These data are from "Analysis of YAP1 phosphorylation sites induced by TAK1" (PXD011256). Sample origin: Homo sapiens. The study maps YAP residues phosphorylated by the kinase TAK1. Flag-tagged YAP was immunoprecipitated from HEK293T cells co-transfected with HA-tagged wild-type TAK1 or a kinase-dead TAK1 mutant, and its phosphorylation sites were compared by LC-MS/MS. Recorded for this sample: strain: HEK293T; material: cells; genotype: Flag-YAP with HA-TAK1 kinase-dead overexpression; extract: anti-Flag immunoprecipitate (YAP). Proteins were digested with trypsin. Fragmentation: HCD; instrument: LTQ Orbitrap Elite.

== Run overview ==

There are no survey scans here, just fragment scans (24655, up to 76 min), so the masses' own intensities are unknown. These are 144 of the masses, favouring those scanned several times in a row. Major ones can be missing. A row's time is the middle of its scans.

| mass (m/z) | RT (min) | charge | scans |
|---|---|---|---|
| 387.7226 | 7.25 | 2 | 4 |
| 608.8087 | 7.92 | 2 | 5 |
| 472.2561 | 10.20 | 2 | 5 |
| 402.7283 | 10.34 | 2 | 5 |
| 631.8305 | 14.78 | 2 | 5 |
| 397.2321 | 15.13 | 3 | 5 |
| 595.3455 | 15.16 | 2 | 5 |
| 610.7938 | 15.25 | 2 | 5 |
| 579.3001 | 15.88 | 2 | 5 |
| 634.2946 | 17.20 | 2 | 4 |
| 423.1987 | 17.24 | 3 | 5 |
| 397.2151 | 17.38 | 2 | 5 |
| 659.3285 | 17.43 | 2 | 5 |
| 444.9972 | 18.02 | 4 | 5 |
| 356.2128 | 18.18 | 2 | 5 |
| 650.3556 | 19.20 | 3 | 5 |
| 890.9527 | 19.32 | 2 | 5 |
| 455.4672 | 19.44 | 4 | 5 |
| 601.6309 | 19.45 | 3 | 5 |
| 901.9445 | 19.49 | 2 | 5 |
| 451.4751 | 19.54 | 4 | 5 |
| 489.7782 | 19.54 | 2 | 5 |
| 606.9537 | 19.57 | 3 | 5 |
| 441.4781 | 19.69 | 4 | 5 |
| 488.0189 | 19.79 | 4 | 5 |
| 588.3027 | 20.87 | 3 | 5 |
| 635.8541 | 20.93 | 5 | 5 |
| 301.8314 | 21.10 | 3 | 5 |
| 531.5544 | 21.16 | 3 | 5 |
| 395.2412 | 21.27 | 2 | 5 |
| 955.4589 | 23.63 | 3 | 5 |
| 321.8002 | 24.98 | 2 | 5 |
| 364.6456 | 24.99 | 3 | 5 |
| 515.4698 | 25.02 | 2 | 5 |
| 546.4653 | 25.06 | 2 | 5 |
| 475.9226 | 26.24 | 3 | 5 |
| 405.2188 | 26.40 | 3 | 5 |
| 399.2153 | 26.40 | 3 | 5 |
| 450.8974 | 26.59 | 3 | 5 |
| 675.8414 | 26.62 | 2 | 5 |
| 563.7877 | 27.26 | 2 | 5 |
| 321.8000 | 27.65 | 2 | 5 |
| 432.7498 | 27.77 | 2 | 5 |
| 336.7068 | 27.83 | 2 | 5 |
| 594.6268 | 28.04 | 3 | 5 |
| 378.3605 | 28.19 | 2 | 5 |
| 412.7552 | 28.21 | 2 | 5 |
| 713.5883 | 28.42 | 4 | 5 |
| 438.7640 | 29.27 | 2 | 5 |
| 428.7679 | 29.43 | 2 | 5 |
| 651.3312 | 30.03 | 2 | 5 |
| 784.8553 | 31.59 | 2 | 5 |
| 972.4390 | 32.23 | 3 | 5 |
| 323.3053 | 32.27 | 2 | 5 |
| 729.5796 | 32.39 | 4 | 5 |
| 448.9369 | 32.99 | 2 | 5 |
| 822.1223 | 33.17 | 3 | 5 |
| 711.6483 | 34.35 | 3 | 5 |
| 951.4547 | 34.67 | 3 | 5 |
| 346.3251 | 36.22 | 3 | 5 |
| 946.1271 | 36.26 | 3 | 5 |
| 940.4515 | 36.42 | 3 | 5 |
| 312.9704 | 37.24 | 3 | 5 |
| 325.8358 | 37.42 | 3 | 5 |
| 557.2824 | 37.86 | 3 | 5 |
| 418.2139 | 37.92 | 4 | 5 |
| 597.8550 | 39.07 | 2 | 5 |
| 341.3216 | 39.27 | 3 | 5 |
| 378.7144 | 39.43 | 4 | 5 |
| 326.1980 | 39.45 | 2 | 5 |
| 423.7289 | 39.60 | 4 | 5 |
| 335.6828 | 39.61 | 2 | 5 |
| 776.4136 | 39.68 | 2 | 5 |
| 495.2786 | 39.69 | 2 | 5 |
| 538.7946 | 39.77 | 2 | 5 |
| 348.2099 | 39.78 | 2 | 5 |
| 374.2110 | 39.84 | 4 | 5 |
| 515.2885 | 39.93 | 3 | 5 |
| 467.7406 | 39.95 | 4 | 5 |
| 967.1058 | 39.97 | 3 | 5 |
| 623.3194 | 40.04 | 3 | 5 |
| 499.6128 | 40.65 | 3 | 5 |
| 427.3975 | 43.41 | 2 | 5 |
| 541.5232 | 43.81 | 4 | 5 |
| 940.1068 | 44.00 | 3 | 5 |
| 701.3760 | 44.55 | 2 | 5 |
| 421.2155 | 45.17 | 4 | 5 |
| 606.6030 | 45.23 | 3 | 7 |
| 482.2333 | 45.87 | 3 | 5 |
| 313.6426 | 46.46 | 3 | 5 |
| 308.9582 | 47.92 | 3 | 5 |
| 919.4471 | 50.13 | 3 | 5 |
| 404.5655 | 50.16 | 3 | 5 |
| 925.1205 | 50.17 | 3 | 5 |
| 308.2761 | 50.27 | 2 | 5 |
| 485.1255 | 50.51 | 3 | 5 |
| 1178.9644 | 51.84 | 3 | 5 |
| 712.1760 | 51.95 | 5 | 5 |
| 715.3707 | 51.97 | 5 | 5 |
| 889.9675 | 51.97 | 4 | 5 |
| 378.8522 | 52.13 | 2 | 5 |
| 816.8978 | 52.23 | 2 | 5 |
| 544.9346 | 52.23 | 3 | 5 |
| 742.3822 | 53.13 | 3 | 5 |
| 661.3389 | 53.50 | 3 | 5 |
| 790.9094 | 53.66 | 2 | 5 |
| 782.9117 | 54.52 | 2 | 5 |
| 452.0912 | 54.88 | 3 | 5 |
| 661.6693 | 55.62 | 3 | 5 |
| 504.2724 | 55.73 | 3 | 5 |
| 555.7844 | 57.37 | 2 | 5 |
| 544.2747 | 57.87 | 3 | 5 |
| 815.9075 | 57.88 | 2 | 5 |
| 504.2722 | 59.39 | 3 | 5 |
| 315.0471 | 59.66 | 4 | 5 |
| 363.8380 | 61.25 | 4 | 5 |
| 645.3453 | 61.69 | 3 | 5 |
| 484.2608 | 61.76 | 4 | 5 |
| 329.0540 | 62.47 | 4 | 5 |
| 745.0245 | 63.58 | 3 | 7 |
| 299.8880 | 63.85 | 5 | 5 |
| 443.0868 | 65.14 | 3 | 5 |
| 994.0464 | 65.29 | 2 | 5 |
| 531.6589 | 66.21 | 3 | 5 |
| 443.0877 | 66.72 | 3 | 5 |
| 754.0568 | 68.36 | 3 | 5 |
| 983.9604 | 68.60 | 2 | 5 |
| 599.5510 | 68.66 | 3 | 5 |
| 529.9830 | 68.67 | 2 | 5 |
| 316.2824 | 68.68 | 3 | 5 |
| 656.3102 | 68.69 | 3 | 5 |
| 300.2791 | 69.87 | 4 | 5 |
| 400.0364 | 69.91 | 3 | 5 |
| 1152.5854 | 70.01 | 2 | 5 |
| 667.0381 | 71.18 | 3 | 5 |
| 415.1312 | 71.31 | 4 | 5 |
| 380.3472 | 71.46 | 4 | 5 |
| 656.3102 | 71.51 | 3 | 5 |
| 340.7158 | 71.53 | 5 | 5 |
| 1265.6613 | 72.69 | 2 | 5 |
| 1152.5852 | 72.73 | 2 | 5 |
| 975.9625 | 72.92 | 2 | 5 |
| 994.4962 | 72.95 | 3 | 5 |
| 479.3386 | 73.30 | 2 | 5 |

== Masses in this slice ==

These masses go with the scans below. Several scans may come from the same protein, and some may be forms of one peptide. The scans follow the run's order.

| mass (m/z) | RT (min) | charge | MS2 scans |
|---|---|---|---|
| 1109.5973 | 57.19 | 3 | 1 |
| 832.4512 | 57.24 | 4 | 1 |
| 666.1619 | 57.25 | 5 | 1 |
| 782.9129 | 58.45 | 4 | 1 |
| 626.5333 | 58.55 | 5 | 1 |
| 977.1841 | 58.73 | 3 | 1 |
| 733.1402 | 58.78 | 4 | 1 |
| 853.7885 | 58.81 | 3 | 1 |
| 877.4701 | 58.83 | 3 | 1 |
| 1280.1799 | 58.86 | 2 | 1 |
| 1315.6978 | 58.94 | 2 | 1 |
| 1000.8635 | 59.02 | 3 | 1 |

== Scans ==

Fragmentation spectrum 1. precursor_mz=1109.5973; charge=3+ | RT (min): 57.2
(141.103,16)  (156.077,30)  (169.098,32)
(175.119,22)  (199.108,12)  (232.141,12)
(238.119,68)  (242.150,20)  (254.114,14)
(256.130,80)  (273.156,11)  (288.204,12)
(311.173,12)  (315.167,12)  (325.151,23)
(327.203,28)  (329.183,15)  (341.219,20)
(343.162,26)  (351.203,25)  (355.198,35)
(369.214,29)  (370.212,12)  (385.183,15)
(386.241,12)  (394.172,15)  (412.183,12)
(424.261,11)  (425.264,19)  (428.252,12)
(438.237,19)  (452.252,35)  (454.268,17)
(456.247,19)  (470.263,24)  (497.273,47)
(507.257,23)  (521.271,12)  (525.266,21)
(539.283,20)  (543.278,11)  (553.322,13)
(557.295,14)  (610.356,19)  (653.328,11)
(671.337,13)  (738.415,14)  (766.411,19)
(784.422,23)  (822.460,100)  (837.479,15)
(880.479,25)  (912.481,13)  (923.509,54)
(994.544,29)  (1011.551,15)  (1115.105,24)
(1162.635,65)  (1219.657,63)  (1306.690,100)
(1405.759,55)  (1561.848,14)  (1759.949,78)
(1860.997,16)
Fragment annotation: 1306.690 y13, 822.460 y7, 256.130 internal-SPA, 1759.949 y18, 238.119 internal-SPA-18, 1162.635 y11, 1219.657 y12, 1405.759 y14, 923.509 y8, 497.273 internal-PASLQ, 355.198 internal-AVSP, 169.098 internal-PA, 994.544 y9, 369.214 internal-PASL, 343.162 b4, 880.479 y18^2+, 470.263 internal-PGTLT, 1115.105 y23^2+, 784.422 b8, 325.151 b4-18, 175.119 y1, 525.266 b6-18, 539.283 internal-PAATPT, 341.219 internal-LGAV, 242.150 internal-LQ, 610.356 internal-PASLQL, 438.237 internal-PAATP, 425.264 y3, 766.411 b8-18, 454.268 internal-PTGVV, 1860.997 y19, 141.103 internal-PA-28, 1011.551 b11, 329.183 internal-SLQ, 254.114 b3-18, 1561.848 y16, 912.481 b10, 553.322 y4, 671.337 b7, 370.212 internal-QLGA, 412.183 b5-18, 315.167 a4, 288.204 y2, 311.173 internal-SLQ-18, 199.108 internal-TP, 543.278 b6, 653.328 b7-18
Potential peptides:
* SSPASLQLGAVSPGTLTPTGVVSGPAATPTAQHLR: secure
Protein: Transcriptional coactivator YAP1 (YAP1, P46937)

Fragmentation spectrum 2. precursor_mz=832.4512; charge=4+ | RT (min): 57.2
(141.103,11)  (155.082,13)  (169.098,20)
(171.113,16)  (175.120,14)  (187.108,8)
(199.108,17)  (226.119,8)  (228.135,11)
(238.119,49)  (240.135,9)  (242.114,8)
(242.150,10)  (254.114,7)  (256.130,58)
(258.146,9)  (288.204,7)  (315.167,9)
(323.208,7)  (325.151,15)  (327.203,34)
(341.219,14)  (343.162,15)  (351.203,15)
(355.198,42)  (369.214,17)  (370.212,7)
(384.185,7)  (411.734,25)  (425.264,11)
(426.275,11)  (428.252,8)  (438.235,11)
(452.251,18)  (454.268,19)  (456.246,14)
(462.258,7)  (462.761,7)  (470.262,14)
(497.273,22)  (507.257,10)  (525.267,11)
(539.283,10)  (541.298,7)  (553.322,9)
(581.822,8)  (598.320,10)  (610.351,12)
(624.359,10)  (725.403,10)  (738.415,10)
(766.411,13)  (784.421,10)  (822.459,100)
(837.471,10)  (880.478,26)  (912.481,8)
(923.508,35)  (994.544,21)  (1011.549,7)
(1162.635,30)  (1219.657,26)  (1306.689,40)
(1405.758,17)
Same neutral mass as scan 1, at another charge and at about the same time. The peaks in common include scan 1's y7, y8, y9, y11, y12, y13, y14 and y18^2+.
Fragment annotation: 822.459 y7, 256.130 internal-SPA, 238.119 internal-SPA-18, 355.198 internal-AVSP, 1306.689 y13, 923.508 y8, 1162.635 y11, 880.478 y18^2+, 1219.657 y12, 411.734 y7^2+, 497.273 internal-PASLQ, 994.544 y9, 169.098 internal-PA, 454.268 internal-PTGVV, 1405.758 y14, 199.108 internal-TP, 369.214 internal-PASL, 171.113 internal-LG, 325.151 b4-18, 343.162 b4, 341.219 internal-LGAV, 470.262 internal-PGTLT, 175.120 y1, 155.082 internal-PG, 766.411 b8-18, 228.135 internal-GAV, 525.267 b6-18, 438.235 internal-PAATP, 425.264 y3, 141.103 internal-PA-28, 784.421 b8, 242.150 internal-LQ, 725.403 y6, 624.359 y5, 539.283 internal-PAATPT, 315.167 a4, 240.135 internal-PAA, 258.146 internal-AVS, 553.322 y4, 242.114 internal-SPG, 912.481 b10, 226.119 internal-GPA, 581.822 y11^2+, 187.108 internal-VS, 370.212 internal-QLGA, 288.204 y2, 1011.549 b11, 462.761 y8^2+ M+1, 254.114 b3-18, 462.258 y8^2+, 541.298 internal-PTGVVS
Potential peptides:
* SSPASLQLGAVSPGTLTPTGVVSGPAATPTAQHLR: probable
* SSPALSQLGAVSPGTLTPTGVVSGPAATPTAQHLR: outside chance
Protein: Transcriptional coactivator YAP1 (YAP1, P46937)

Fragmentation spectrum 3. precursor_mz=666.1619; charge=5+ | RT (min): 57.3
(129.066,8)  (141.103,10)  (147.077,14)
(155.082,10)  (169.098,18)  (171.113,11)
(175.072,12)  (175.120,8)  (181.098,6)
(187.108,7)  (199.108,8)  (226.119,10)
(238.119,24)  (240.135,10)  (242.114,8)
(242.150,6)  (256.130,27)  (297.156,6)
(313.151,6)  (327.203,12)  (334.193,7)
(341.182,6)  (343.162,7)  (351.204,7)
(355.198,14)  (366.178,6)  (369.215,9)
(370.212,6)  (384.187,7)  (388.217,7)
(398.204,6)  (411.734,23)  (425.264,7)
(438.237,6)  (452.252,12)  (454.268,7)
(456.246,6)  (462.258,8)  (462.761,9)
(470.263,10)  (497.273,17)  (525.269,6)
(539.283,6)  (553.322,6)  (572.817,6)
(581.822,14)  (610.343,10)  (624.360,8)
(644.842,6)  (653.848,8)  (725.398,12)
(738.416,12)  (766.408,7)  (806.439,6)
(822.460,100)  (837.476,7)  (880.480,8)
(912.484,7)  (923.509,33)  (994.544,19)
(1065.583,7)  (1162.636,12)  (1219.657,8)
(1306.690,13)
Same neutral mass as scan 2, at another charge and at about the same time. Shared peaks include scan 2's y8, y8^2+, y9, y11, y11^2+, y12, y13 and y18^2+.
Fragment annotation: 822.460 y7, 923.509 y8, 256.130 internal-SPA, 238.119 internal-SPA-18, 411.734 y7^2+, 994.544 y9, 169.098 internal-PA, 497.273 internal-PASLQ, 581.822 y11^2+, 147.077 a2, 355.198 internal-AVSP, 1306.690 y13, 175.072 b2, 1162.636 y11, 171.113 internal-LG, 240.135 internal-PAA, 141.103 internal-PA-28, 470.263 internal-PGTLT, 155.082 internal-PG, 226.119 internal-GPA, 462.761 y8^2+ M+1, 369.215 internal-PASL, 624.360 y5, 880.480 y18^2+, 199.108 internal-TP, 462.258 y8^2+, 242.114 internal-SPG, 1219.657 y12, 175.120 y1, 129.066 internal-GA, 653.848 y13^2+, 425.264 y3, 912.484 b10, 187.108 internal-VS, 388.217 y11^3+, 766.408 b8-18, 1065.583 y10, 454.268 internal-PTGVV, 343.162 b4, 553.322 y4, 341.182 internal-VSPG, 539.283 internal-PAATPT, 313.151 internal-SGPA, 525.269 b6-18, 297.156 internal-GPAA, 398.204 internal-PTAQ, 181.098 internal-TP-18, 370.212 internal-QLGA, 572.817 y11-18^2+, 242.150 internal-LQ, 438.237 internal-PAATP, 644.842 y13-18^2+
Potential peptides:
* SSPASLQLGAVSPGTLTPTGVVSGPAATPTAQHLR: probable
Protein: Transcriptional coactivator YAP1 (YAP1, P46937)

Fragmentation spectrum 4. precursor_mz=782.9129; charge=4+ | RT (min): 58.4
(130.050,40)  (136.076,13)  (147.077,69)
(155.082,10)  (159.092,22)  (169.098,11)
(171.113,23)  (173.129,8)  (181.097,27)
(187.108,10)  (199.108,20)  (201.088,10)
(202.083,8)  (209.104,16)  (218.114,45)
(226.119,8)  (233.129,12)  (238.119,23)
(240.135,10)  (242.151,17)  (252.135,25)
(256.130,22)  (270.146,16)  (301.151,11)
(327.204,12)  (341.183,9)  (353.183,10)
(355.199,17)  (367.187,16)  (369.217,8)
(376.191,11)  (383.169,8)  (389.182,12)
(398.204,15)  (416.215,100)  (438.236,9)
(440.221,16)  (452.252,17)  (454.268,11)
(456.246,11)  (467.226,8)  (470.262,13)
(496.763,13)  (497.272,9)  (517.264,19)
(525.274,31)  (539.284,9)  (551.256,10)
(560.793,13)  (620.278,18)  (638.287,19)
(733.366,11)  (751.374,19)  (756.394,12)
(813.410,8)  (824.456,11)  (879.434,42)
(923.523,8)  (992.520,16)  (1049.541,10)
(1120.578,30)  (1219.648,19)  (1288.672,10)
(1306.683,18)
Fragment annotation: 416.215 y4, 147.077 y1, 218.114 y2, 879.434 b9, 130.050 y1-17, 525.274 b11^2+, 1120.578 b12, 181.097 internal-TP-18, 252.135 internal-ATP-18, 238.119 internal-SPA-18, 171.113 internal-LG, 256.130 internal-SPA, 199.108 internal-TP, 638.287 b7, 751.374 b8, 517.264 y5, 1219.648 b13, 620.278 b7-18, 1306.683 b14, 242.151 internal-LQ, 355.199 internal-AVSP, 440.221 b9^2+, 270.146 internal-ATP, 209.104 b2, 992.520 b10, 367.187 b8-18^2+, 398.204 y4-18, 496.763 b10^2+, 470.262 internal-PGTLT, 560.793 b12^2+, 756.394 y8, 376.191 b8^2+, 301.151 y3-18, 733.366 b8-18, 454.268 internal-PTGVV, 169.098 internal-PA, 1049.541 b11, 187.108 internal-VS, 1288.672 b14-18, 551.256 b6, 155.082 internal-PG, 201.088 y2-17, 240.135 internal-PAA, 438.236 internal-PAATP, 341.183 internal-VSPG, 497.272 internal-PASLQ, 539.284 internal-PAATPT, 226.119 internal-GPA, 369.217 internal-PASL, 813.410 y9, 383.169 b4
Potential peptides:
* AHSSPASLQLGAVSPGTLTPTGVVSGPAATPTAQ: secure
Protein: Transcriptional coactivator YAP1 (YAP1, P46937)

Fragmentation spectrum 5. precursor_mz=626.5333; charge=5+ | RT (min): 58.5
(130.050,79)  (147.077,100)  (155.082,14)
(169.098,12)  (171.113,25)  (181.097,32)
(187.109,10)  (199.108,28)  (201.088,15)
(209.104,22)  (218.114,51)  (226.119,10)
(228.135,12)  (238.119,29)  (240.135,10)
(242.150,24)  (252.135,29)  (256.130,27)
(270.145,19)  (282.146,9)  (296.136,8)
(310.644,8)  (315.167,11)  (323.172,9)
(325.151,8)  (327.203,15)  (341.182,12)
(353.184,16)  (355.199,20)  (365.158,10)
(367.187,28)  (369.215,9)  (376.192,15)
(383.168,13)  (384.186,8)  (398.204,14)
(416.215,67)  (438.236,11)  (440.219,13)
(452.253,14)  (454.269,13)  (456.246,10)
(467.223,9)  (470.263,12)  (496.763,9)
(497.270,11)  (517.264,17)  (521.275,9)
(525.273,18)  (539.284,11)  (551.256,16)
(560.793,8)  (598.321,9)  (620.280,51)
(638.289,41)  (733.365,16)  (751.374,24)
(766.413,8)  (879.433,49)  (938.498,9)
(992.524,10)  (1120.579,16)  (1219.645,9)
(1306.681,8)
Same neutral mass as scan 4, at another charge and at about the same time. Recurring here: scan 4's b12, b12^2+, b13, b14, y1, y2, y4 and y5.
Fragment annotation: 147.077 y1, 130.050 y1-17, 416.215 y4, 620.280 b7-18, 218.114 y2, 879.433 b9, 638.289 b7, 181.097 internal-TP-18, 252.135 internal-ATP-18, 238.119 internal-SPA-18, 367.187 b8-18^2+, 199.108 internal-TP, 256.130 internal-SPA, 171.113 internal-LG, 242.150 internal-LQ, 751.374 b8, 209.104 b2, 355.199 internal-AVSP, 270.145 internal-ATP, 525.273 b11^2+, 517.264 y5, 551.256 b6, 733.365 b8-18, 1120.579 b12, 376.192 b8^2+, 201.088 y2-17, 398.204 y4-18, 155.082 internal-PG, 383.168 b4, 440.219 b9^2+, 454.269 internal-PTGVV, 169.098 internal-PA, 470.263 internal-PGTLT, 341.182 internal-VSPG, 228.135 internal-GAV, 315.167 internal-GAVS, 497.270 internal-PASLQ, 438.236 internal-PAATP, 539.284 internal-PAATPT, 187.109 internal-VS, 365.158 b4-18, 240.135 internal-PAA, 992.524 b10, 226.119 internal-GPA, 369.215 internal-PASL, 496.763 b10^2+, 1219.645 b13, 296.136 b3, 310.644 b7-18^2+, 1306.681 b14, 560.793 b12^2+
Potential peptides:
* AHSSPASLQLGAVSPGTLTPTGVVSGPAATPTAQ: probable
Protein: Transcriptional coactivator YAP1 (YAP1, P46937)

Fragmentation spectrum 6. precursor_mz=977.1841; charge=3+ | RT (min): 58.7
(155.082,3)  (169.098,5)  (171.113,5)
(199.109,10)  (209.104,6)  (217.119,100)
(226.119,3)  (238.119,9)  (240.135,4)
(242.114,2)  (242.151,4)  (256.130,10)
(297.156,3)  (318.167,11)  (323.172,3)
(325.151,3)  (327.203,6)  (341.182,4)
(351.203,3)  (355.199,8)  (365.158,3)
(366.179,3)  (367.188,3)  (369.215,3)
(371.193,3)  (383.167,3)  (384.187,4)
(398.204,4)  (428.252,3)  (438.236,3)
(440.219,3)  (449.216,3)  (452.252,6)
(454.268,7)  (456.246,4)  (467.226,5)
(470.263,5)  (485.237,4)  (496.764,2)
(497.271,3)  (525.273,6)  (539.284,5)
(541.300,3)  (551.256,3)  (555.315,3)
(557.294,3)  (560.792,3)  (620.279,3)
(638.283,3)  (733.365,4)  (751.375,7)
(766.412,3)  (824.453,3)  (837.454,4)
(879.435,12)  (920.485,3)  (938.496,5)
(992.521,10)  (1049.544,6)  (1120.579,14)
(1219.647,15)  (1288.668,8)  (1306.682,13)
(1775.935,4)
Compared with scan 4, this peptide measures about 199.09 Da lighter. The peaks in common include that scan's b10, b10^2+, b11, b11^2+, b12, b12^2+, b13 and b14. Moved by the same mass: scan 4's y4 to 217.119 (y2 here), y5 to 318.167 (y3 here), y8 to 557.294 (y6 here).
Fragment annotation: 217.119 y2, 1219.647 b13, 1120.579 b12, 1306.682 b14, 879.435 b9, 318.167 y3, 992.521 b10, 256.130 internal-SPA, 199.109 y2-18, 238.119 internal-SPA-18, 355.199 internal-AVSP, 1288.668 b14-18, 454.268 internal-PTGVV, 751.375 b8, 209.104 b2, 525.273 b11^2+, 1049.544 b11, 938.496 y11-18, 171.113 internal-LG, 539.284 y6-18, 470.263 internal-PGTLT, 169.098 internal-PA, 240.135 internal-PAA, 341.182 internal-VSPG, 733.365 b8-18, 1775.935 b19, 242.151 internal-LQ, 155.082 internal-PG, 226.119 internal-GPA, 438.236 internal-PAATP, 557.294 y6, 497.271 internal-PASLQ, 620.279 b7-18, 560.792 b12^2+, 369.215 internal-PASL, 551.256 b6, 440.219 b9^2+, 541.300 internal-PTGVVS, 365.158 b4-18, 383.167 b4, 297.156 internal-GPAA, 367.188 b8-18^2+, 371.193 y4-18, 496.764 b10^2+, 242.114 internal-SPG
Potential peptides:
* AHSSPASLQLGAVSPGTLTPTGVVSGPAATPT: probable
Protein: Transcriptional coactivator YAP1 (YAP1, P46937)

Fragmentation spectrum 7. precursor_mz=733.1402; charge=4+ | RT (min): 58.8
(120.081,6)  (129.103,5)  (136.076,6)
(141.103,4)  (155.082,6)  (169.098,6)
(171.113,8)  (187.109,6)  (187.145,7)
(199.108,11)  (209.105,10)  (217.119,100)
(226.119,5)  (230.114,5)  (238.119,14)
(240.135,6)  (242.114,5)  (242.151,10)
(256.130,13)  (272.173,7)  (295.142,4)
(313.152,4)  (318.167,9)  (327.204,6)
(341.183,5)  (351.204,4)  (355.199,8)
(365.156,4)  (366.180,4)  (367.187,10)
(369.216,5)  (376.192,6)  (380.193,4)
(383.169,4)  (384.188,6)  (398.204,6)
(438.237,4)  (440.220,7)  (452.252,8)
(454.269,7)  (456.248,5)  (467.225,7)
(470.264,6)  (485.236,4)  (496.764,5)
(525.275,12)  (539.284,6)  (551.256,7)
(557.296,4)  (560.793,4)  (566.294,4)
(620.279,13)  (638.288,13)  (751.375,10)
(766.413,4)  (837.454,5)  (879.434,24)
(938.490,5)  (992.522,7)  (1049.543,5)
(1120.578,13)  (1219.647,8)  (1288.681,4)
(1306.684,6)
The same neutral mass as scan 6, at another charge and at about the same time. Recurring here: scan 6's b11^2+, b12, b12^2+, b13, b14, y2, y3 and y6.
Fragment annotation: 217.119 y2, 879.434 b9, 238.119 internal-SPA-18, 1120.578 b12, 620.279 b7-18, 256.130 internal-SPA, 638.288 b7, 525.275 b11^2+, 199.108 y2-18, 209.105 b2, 367.187 b8-18^2+, 242.151 internal-LQ, 751.375 b8, 318.167 y3, 355.199 internal-AVSP, 171.113 internal-LG, 1219.647 b13, 992.522 b10, 454.269 internal-PTGVV, 440.220 b9^2+, 551.256 b6, 1306.684 b14, 240.135 internal-PAA, 169.098 internal-PA, 376.192 b8^2+, 155.082 internal-PG, 539.284 y6-18, 470.264 internal-PGTLT, 187.109 internal-VS, 1049.543 b11, 341.183 internal-VSPG, 496.764 b10^2+, 226.119 internal-GPA, 938.490 y11-18, 369.216 internal-PASL, 242.114 internal-SPG, 313.152 internal-SGPA, 1288.681 b14-18, 383.169 b4, 438.237 internal-PAATP, 557.296 y6, 560.793 b12^2+, 141.103 internal-PA-28, 365.156 b4-18
Potential peptides:
* AHSSPASLQLGAVSPGTLTPTGVVSGPAATPT: probable
Protein: Transcriptional coactivator YAP1 (YAP1, P46937)

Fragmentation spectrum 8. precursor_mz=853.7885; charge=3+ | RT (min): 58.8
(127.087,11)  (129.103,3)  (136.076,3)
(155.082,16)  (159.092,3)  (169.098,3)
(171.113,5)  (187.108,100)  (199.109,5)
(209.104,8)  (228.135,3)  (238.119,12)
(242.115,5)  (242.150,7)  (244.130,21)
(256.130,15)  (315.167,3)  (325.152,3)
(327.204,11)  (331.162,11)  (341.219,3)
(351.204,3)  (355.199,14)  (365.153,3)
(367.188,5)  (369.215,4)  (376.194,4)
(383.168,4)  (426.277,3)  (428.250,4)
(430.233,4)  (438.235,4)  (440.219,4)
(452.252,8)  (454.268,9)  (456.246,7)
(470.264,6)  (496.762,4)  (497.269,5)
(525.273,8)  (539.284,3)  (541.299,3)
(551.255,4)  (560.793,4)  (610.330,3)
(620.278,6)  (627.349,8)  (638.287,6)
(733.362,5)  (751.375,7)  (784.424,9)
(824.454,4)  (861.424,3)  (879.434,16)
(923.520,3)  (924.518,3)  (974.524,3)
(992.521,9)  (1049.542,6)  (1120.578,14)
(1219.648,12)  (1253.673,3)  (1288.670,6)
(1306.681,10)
Compared with scan 6, the neutral mass is about 370.19 Da lighter. Recurring here: scan 6's b10, b10^2+, b11, b11^2+, b12, b12^2+, b13 and b14. Shifted by that mass: that scan's y6 to 187.108 (y2 here).
Fragment annotation: 187.108 y2, 244.130 y3, 879.434 b9, 155.082 internal-PG, 256.130 internal-SPA, 355.199 internal-AVSP, 1120.578 b12, 1219.648 b13, 238.119 internal-SPA-18, 331.162 y4, 127.087 internal-PG-28, 1306.681 b14, 992.521 b10, 784.424 y9, 454.268 internal-PTGVV, 209.104 b2, 525.273 b11^2+, 751.375 b8, 242.150 internal-LQ, 620.278 b7-18, 1288.670 b14-18, 1049.542 b11, 638.287 b7, 470.264 internal-PGTLT, 242.115 internal-SPG, 733.362 b8-18, 171.113 internal-LG, 199.109 internal-TP, 497.269 b10^2+ M+1, 367.188 b8-18^2+, 440.219 b9^2+, 430.233 y5, 496.762 b10^2+, 369.215 internal-PASL, 560.793 b12^2+, 551.255 b6, 376.194 b8^2+, 383.168 b4, 541.299 internal-PTGVVS, 228.135 internal-GAV, 365.153 b4-18, 341.219 internal-LGAV, 315.167 internal-GAVS, 610.330 b13^2+, 861.424 b9-18, 169.098 y2-18, 1253.673 y14
Potential peptides:
* AHSSPASLQLGAVSPGTLTPTGVVSGPA: secure
Protein: Transcriptional coactivator YAP1 (YAP1, P46937)

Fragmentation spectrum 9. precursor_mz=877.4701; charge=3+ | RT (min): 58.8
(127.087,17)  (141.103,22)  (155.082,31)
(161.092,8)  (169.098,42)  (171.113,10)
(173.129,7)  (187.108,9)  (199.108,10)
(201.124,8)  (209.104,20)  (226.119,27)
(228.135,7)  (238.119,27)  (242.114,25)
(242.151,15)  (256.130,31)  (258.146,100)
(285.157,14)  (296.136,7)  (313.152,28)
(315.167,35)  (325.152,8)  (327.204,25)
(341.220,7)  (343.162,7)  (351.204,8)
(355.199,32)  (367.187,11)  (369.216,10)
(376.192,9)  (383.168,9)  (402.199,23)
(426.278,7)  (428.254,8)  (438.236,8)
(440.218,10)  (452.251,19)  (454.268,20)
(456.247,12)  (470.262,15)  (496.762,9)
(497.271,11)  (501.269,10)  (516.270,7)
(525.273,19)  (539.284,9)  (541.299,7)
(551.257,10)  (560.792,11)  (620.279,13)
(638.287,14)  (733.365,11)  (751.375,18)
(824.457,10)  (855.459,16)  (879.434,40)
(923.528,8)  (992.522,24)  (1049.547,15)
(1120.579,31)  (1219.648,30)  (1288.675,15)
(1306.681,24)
Against scan 8, this peptide measures about 71.04 Da heavier. Recurring here: that scan's b10, b10^2+, b11, b11^2+, b12, b12^2+, b13 and b14. Moved by the same mass: that scan's y2 to 258.146 (y3 here), y3 to 315.167 (y4 here), y4 to 402.199 (y5 here), y5 to 501.269 (y6 here), y9 to 855.459 (y10 here).
Fragment annotation: 258.146 y3, 169.098 internal-PA, 879.434 b9, 315.167 y4, 355.199 internal-AVSP, 155.082 internal-PG, 1120.579 b12, 256.130 internal-SPA, 1219.648 b13, 313.152 internal-SGPA, 238.119 internal-SPA-18, 226.119 internal-GPA, 242.114 internal-SPG, 992.522 b10, 1306.681 b14, 402.199 y5, 141.103 internal-PA-28, 454.268 internal-PTGVV, 209.104 b2, 525.273 b11^2+, 751.375 b8, 127.087 internal-PG-28, 855.459 y10, 1288.675 b14-18, 1049.547 b11, 470.262 internal-PGTLT, 242.151 internal-LQ, 638.287 b7, 620.279 b7-18, 733.365 b8-18, 367.187 b8-18^2+, 497.271 internal-PASLQ, 560.792 b12^2+, 171.113 internal-LG, 369.216 internal-PASL, 501.269 y6, 551.257 b6, 440.218 b9^2+, 199.108 internal-TP, 376.192 b8^2+, 187.108 internal-VS, 496.762 b10^2+, 383.168 b4, 201.124 internal-SL, 161.092 y2, 296.136 b3, 516.270 b11-18^2+, 228.135 internal-GAV, 173.129 internal-SL-28, 541.299 internal-PTGVVS, 343.162 internal-SSPA, 341.220 internal-LGAV
Potential peptides:
* AHSSPASLQLGAVSPGTLTPTGVVSGPAA: secure
Protein: Transcriptional coactivator YAP1 (YAP1, P46937)

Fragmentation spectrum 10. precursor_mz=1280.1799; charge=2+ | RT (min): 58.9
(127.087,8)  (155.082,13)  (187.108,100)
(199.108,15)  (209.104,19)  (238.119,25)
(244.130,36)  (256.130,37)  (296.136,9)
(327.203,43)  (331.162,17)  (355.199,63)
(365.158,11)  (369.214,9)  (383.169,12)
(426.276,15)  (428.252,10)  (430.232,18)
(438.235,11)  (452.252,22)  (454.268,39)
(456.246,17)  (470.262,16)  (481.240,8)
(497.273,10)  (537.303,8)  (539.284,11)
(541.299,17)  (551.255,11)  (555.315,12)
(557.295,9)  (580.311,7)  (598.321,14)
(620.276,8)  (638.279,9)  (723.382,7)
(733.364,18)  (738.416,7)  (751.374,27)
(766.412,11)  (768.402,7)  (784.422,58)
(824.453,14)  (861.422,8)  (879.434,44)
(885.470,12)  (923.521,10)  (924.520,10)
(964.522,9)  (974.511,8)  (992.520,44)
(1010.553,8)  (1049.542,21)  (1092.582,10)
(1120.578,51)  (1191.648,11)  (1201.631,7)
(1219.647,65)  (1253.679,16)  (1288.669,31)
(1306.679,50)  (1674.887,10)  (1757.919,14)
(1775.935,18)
The same neutral mass as scan 8, at another charge and at about the same time. The peaks in common include scan 8's b13, b14, y2, y3, y4, y5, y9 and y14.
Fragment annotation: 187.108 y2, 1219.647 b13, 355.199 internal-AVSP, 784.422 y9, 1120.578 b12, 1306.679 b14, 992.520 b10, 879.434 b9, 454.268 internal-PTGVV, 256.130 internal-SPA, 244.130 y3, 1288.669 b14-18, 751.374 b8, 238.119 internal-SPA-18, 1049.542 b11, 209.104 b2, 733.364 b8-18, 1775.935 b19, 430.232 y5, 331.162 y4, 541.299 internal-PTGVVS, 470.262 internal-PGTLT, 1253.679 y14, 199.108 internal-TP, 1757.919 b19-18, 155.082 internal-PG, 885.470 y10, 383.169 b4, 365.158 b4-18, 551.255 b6, 1191.648 a13, 766.412 y9-18, 1674.887 b18, 1092.582 a12, 497.273 internal-PASLQ, 369.214 internal-PASL, 964.522 a10, 296.136 b3, 861.422 b9-18, 974.511 b10-18, 127.087 internal-PG-28, 620.276 b7-18, 723.382 a8, 1201.631 b13-18
Potential peptides:
* AHSSPASLQLGAVSPGTLTPTGVVSGPA: secure
Protein: Transcriptional coactivator YAP1 (YAP1, P46937)

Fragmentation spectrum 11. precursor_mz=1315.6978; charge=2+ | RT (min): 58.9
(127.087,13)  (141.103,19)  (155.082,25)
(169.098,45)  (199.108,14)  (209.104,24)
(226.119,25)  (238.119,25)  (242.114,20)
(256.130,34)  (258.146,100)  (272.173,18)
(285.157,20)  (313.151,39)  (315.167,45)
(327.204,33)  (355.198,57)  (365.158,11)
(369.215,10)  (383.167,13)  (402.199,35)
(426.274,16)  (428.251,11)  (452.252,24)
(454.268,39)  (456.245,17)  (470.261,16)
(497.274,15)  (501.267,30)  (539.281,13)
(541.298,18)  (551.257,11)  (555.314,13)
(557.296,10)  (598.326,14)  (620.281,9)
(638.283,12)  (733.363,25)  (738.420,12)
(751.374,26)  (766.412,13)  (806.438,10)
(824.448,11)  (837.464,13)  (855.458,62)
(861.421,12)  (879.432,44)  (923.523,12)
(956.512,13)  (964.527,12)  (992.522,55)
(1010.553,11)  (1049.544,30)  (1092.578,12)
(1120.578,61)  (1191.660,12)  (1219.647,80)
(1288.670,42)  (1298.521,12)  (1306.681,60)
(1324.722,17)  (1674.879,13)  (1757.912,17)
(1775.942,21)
The same neutral mass as scan 9, at another charge and at about the same time. The peaks in common include scan 9's b12, b13, b14, y3, y4, y5, y6 and y10.
Fragment annotation: 258.146 y3, 1219.647 b13, 855.458 y10, 1120.578 b12, 1306.681 b14, 355.198 internal-AVSP, 992.522 b10, 315.167 y4, 169.098 internal-PA, 879.432 b9, 1288.670 b14-18, 313.151 internal-SGPA, 454.268 internal-PTGVV, 402.199 y5, 256.130 internal-SPA, 501.267 y6, 1049.544 b11, 751.374 b8, 238.119 internal-SPA-18, 155.082 internal-PG, 733.363 b8-18, 226.119 internal-GPA, 209.104 b2, 1775.942 b19, 242.114 internal-SPG, 141.103 internal-PA-28, 541.298 internal-PTGVVS, 1324.722 y15, 1757.912 b19-18, 470.261 internal-PGTLT, 497.274 internal-PASLQ, 199.108 internal-TP, 127.087 internal-PG-28, 1674.879 b18, 383.167 b4, 956.512 y11, 861.421 b9-18, 1092.578 a12, 638.283 b7, 964.527 a10, 551.257 b6, 365.158 b4-18, 369.215 internal-PASL, 620.281 b7-18
Potential peptides:
* AHSSPASLQLGAVSPGTLTPTGVVSGPAA: secure
Protein: Transcriptional coactivator YAP1 (YAP1, P46937)

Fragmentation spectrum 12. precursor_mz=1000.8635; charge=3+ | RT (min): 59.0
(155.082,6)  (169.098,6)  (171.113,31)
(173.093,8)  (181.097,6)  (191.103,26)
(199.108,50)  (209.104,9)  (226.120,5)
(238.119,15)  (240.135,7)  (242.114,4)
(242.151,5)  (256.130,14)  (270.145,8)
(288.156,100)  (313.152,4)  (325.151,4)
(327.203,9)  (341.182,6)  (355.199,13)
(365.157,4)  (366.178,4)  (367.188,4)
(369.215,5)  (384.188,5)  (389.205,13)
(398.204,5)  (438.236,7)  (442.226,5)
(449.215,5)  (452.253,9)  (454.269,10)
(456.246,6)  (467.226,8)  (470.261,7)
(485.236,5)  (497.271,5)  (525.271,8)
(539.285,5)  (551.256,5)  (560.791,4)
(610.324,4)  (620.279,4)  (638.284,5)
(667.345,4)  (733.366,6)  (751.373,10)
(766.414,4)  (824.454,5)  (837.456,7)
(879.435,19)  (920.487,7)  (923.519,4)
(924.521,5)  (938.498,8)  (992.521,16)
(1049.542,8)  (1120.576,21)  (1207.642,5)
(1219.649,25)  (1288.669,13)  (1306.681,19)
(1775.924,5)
Against scan 7, this peptide measures about 71.04 Da heavier. The peaks in common include scan 7's b9, b10, b11, b11^2+, b12, b12^2+, b13 and b14. Moved by the same mass: that scan's y2 to 288.156 (y3 here), y3 to 389.205 (y4 here).
Fragment annotation: 288.156 y3, 199.108 internal-TP, 171.113 internal-LG, 191.103 y2, 1219.649 b13, 1120.576 b12, 1306.681 b14, 879.435 b9, 992.521 b10, 238.119 internal-SPA-18, 256.130 internal-SPA, 389.205 y4, 355.199 internal-AVSP, 1288.669 b14-18, 454.269 internal-PTGVV, 751.373 b8, 209.104 b2, 270.145 y3-18, 1049.542 b11, 173.093 y2-18, 525.271 b11^2+, 438.236 internal-PAATP, 470.261 internal-PGTLT, 240.135 internal-PAA, 733.366 b8-18, 169.098 internal-PA, 155.082 internal-PG, 341.182 internal-VSPG, 181.097 internal-TP-18, 369.215 internal-PASL, 551.256 b6, 539.285 internal-PAATPT, 497.271 internal-PASLQ, 638.284 b7, 1775.924 b19, 1207.642 y14-18, 242.151 internal-LQ, 442.226 y5-18, 226.120 internal-GPA, 610.324 b13^2+, 560.791 b12^2+, 313.152 internal-SGPA, 667.345 y8-18, 242.114 internal-SPG, 365.157 b4-18, 367.188 b8-18^2+, 620.279 b7-18
Potential peptides:
* AHSSPASLQLGAVSPGTLTPTGVVSGPAATPTA: probable
Protein: Transcriptional coactivator YAP1 (YAP1, P46937)

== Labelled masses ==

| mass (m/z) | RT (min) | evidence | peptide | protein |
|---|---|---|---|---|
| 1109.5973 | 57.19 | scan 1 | SSPASLQLGAVSPGTLTPTGVVSGPAATPTAQHLR | YAP1 |
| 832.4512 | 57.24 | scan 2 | SSPASLQLGAVSPGTLTPTGVVSGPAATPTAQHLR | YAP1 |
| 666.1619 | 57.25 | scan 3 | SSPASLQLGAVSPGTLTPTGVVSGPAATPTAQHLR | YAP1 |
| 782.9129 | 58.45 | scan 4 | AHSSPASLQLGAVSPGTLTPTGVVSGPAATPTAQ | YAP1 |
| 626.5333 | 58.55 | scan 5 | AHSSPASLQLGAVSPGTLTPTGVVSGPAATPTAQ | YAP1 |
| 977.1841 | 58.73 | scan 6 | AHSSPASLQLGAVSPGTLTPTGVVSGPAATPT | YAP1 |
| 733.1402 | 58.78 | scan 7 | AHSSPASLQLGAVSPGTLTPTGVVSGPAATPT | YAP1 |
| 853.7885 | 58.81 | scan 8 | AHSSPASLQLGAVSPGTLTPTGVVSGPA | YAP1 |
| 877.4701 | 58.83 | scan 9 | AHSSPASLQLGAVSPGTLTPTGVVSGPAA | YAP1 |
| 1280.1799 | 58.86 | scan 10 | AHSSPASLQLGAVSPGTLTPTGVVSGPA | YAP1 |
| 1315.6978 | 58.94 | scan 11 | AHSSPASLQLGAVSPGTLTPTGVVSGPAA | YAP1 |
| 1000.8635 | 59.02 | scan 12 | AHSSPASLQLGAVSPGTLTPTGVVSGPAATPTA | YAP1 |

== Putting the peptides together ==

- Scans 1, 2, 3, 4, 5, 6, 7, 8, 9, 10, 11 and 12: 6 peptides of Transcriptional coactivator YAP1 (YAP1, P46937). These scans cover residues 125-161 of its 504 residues.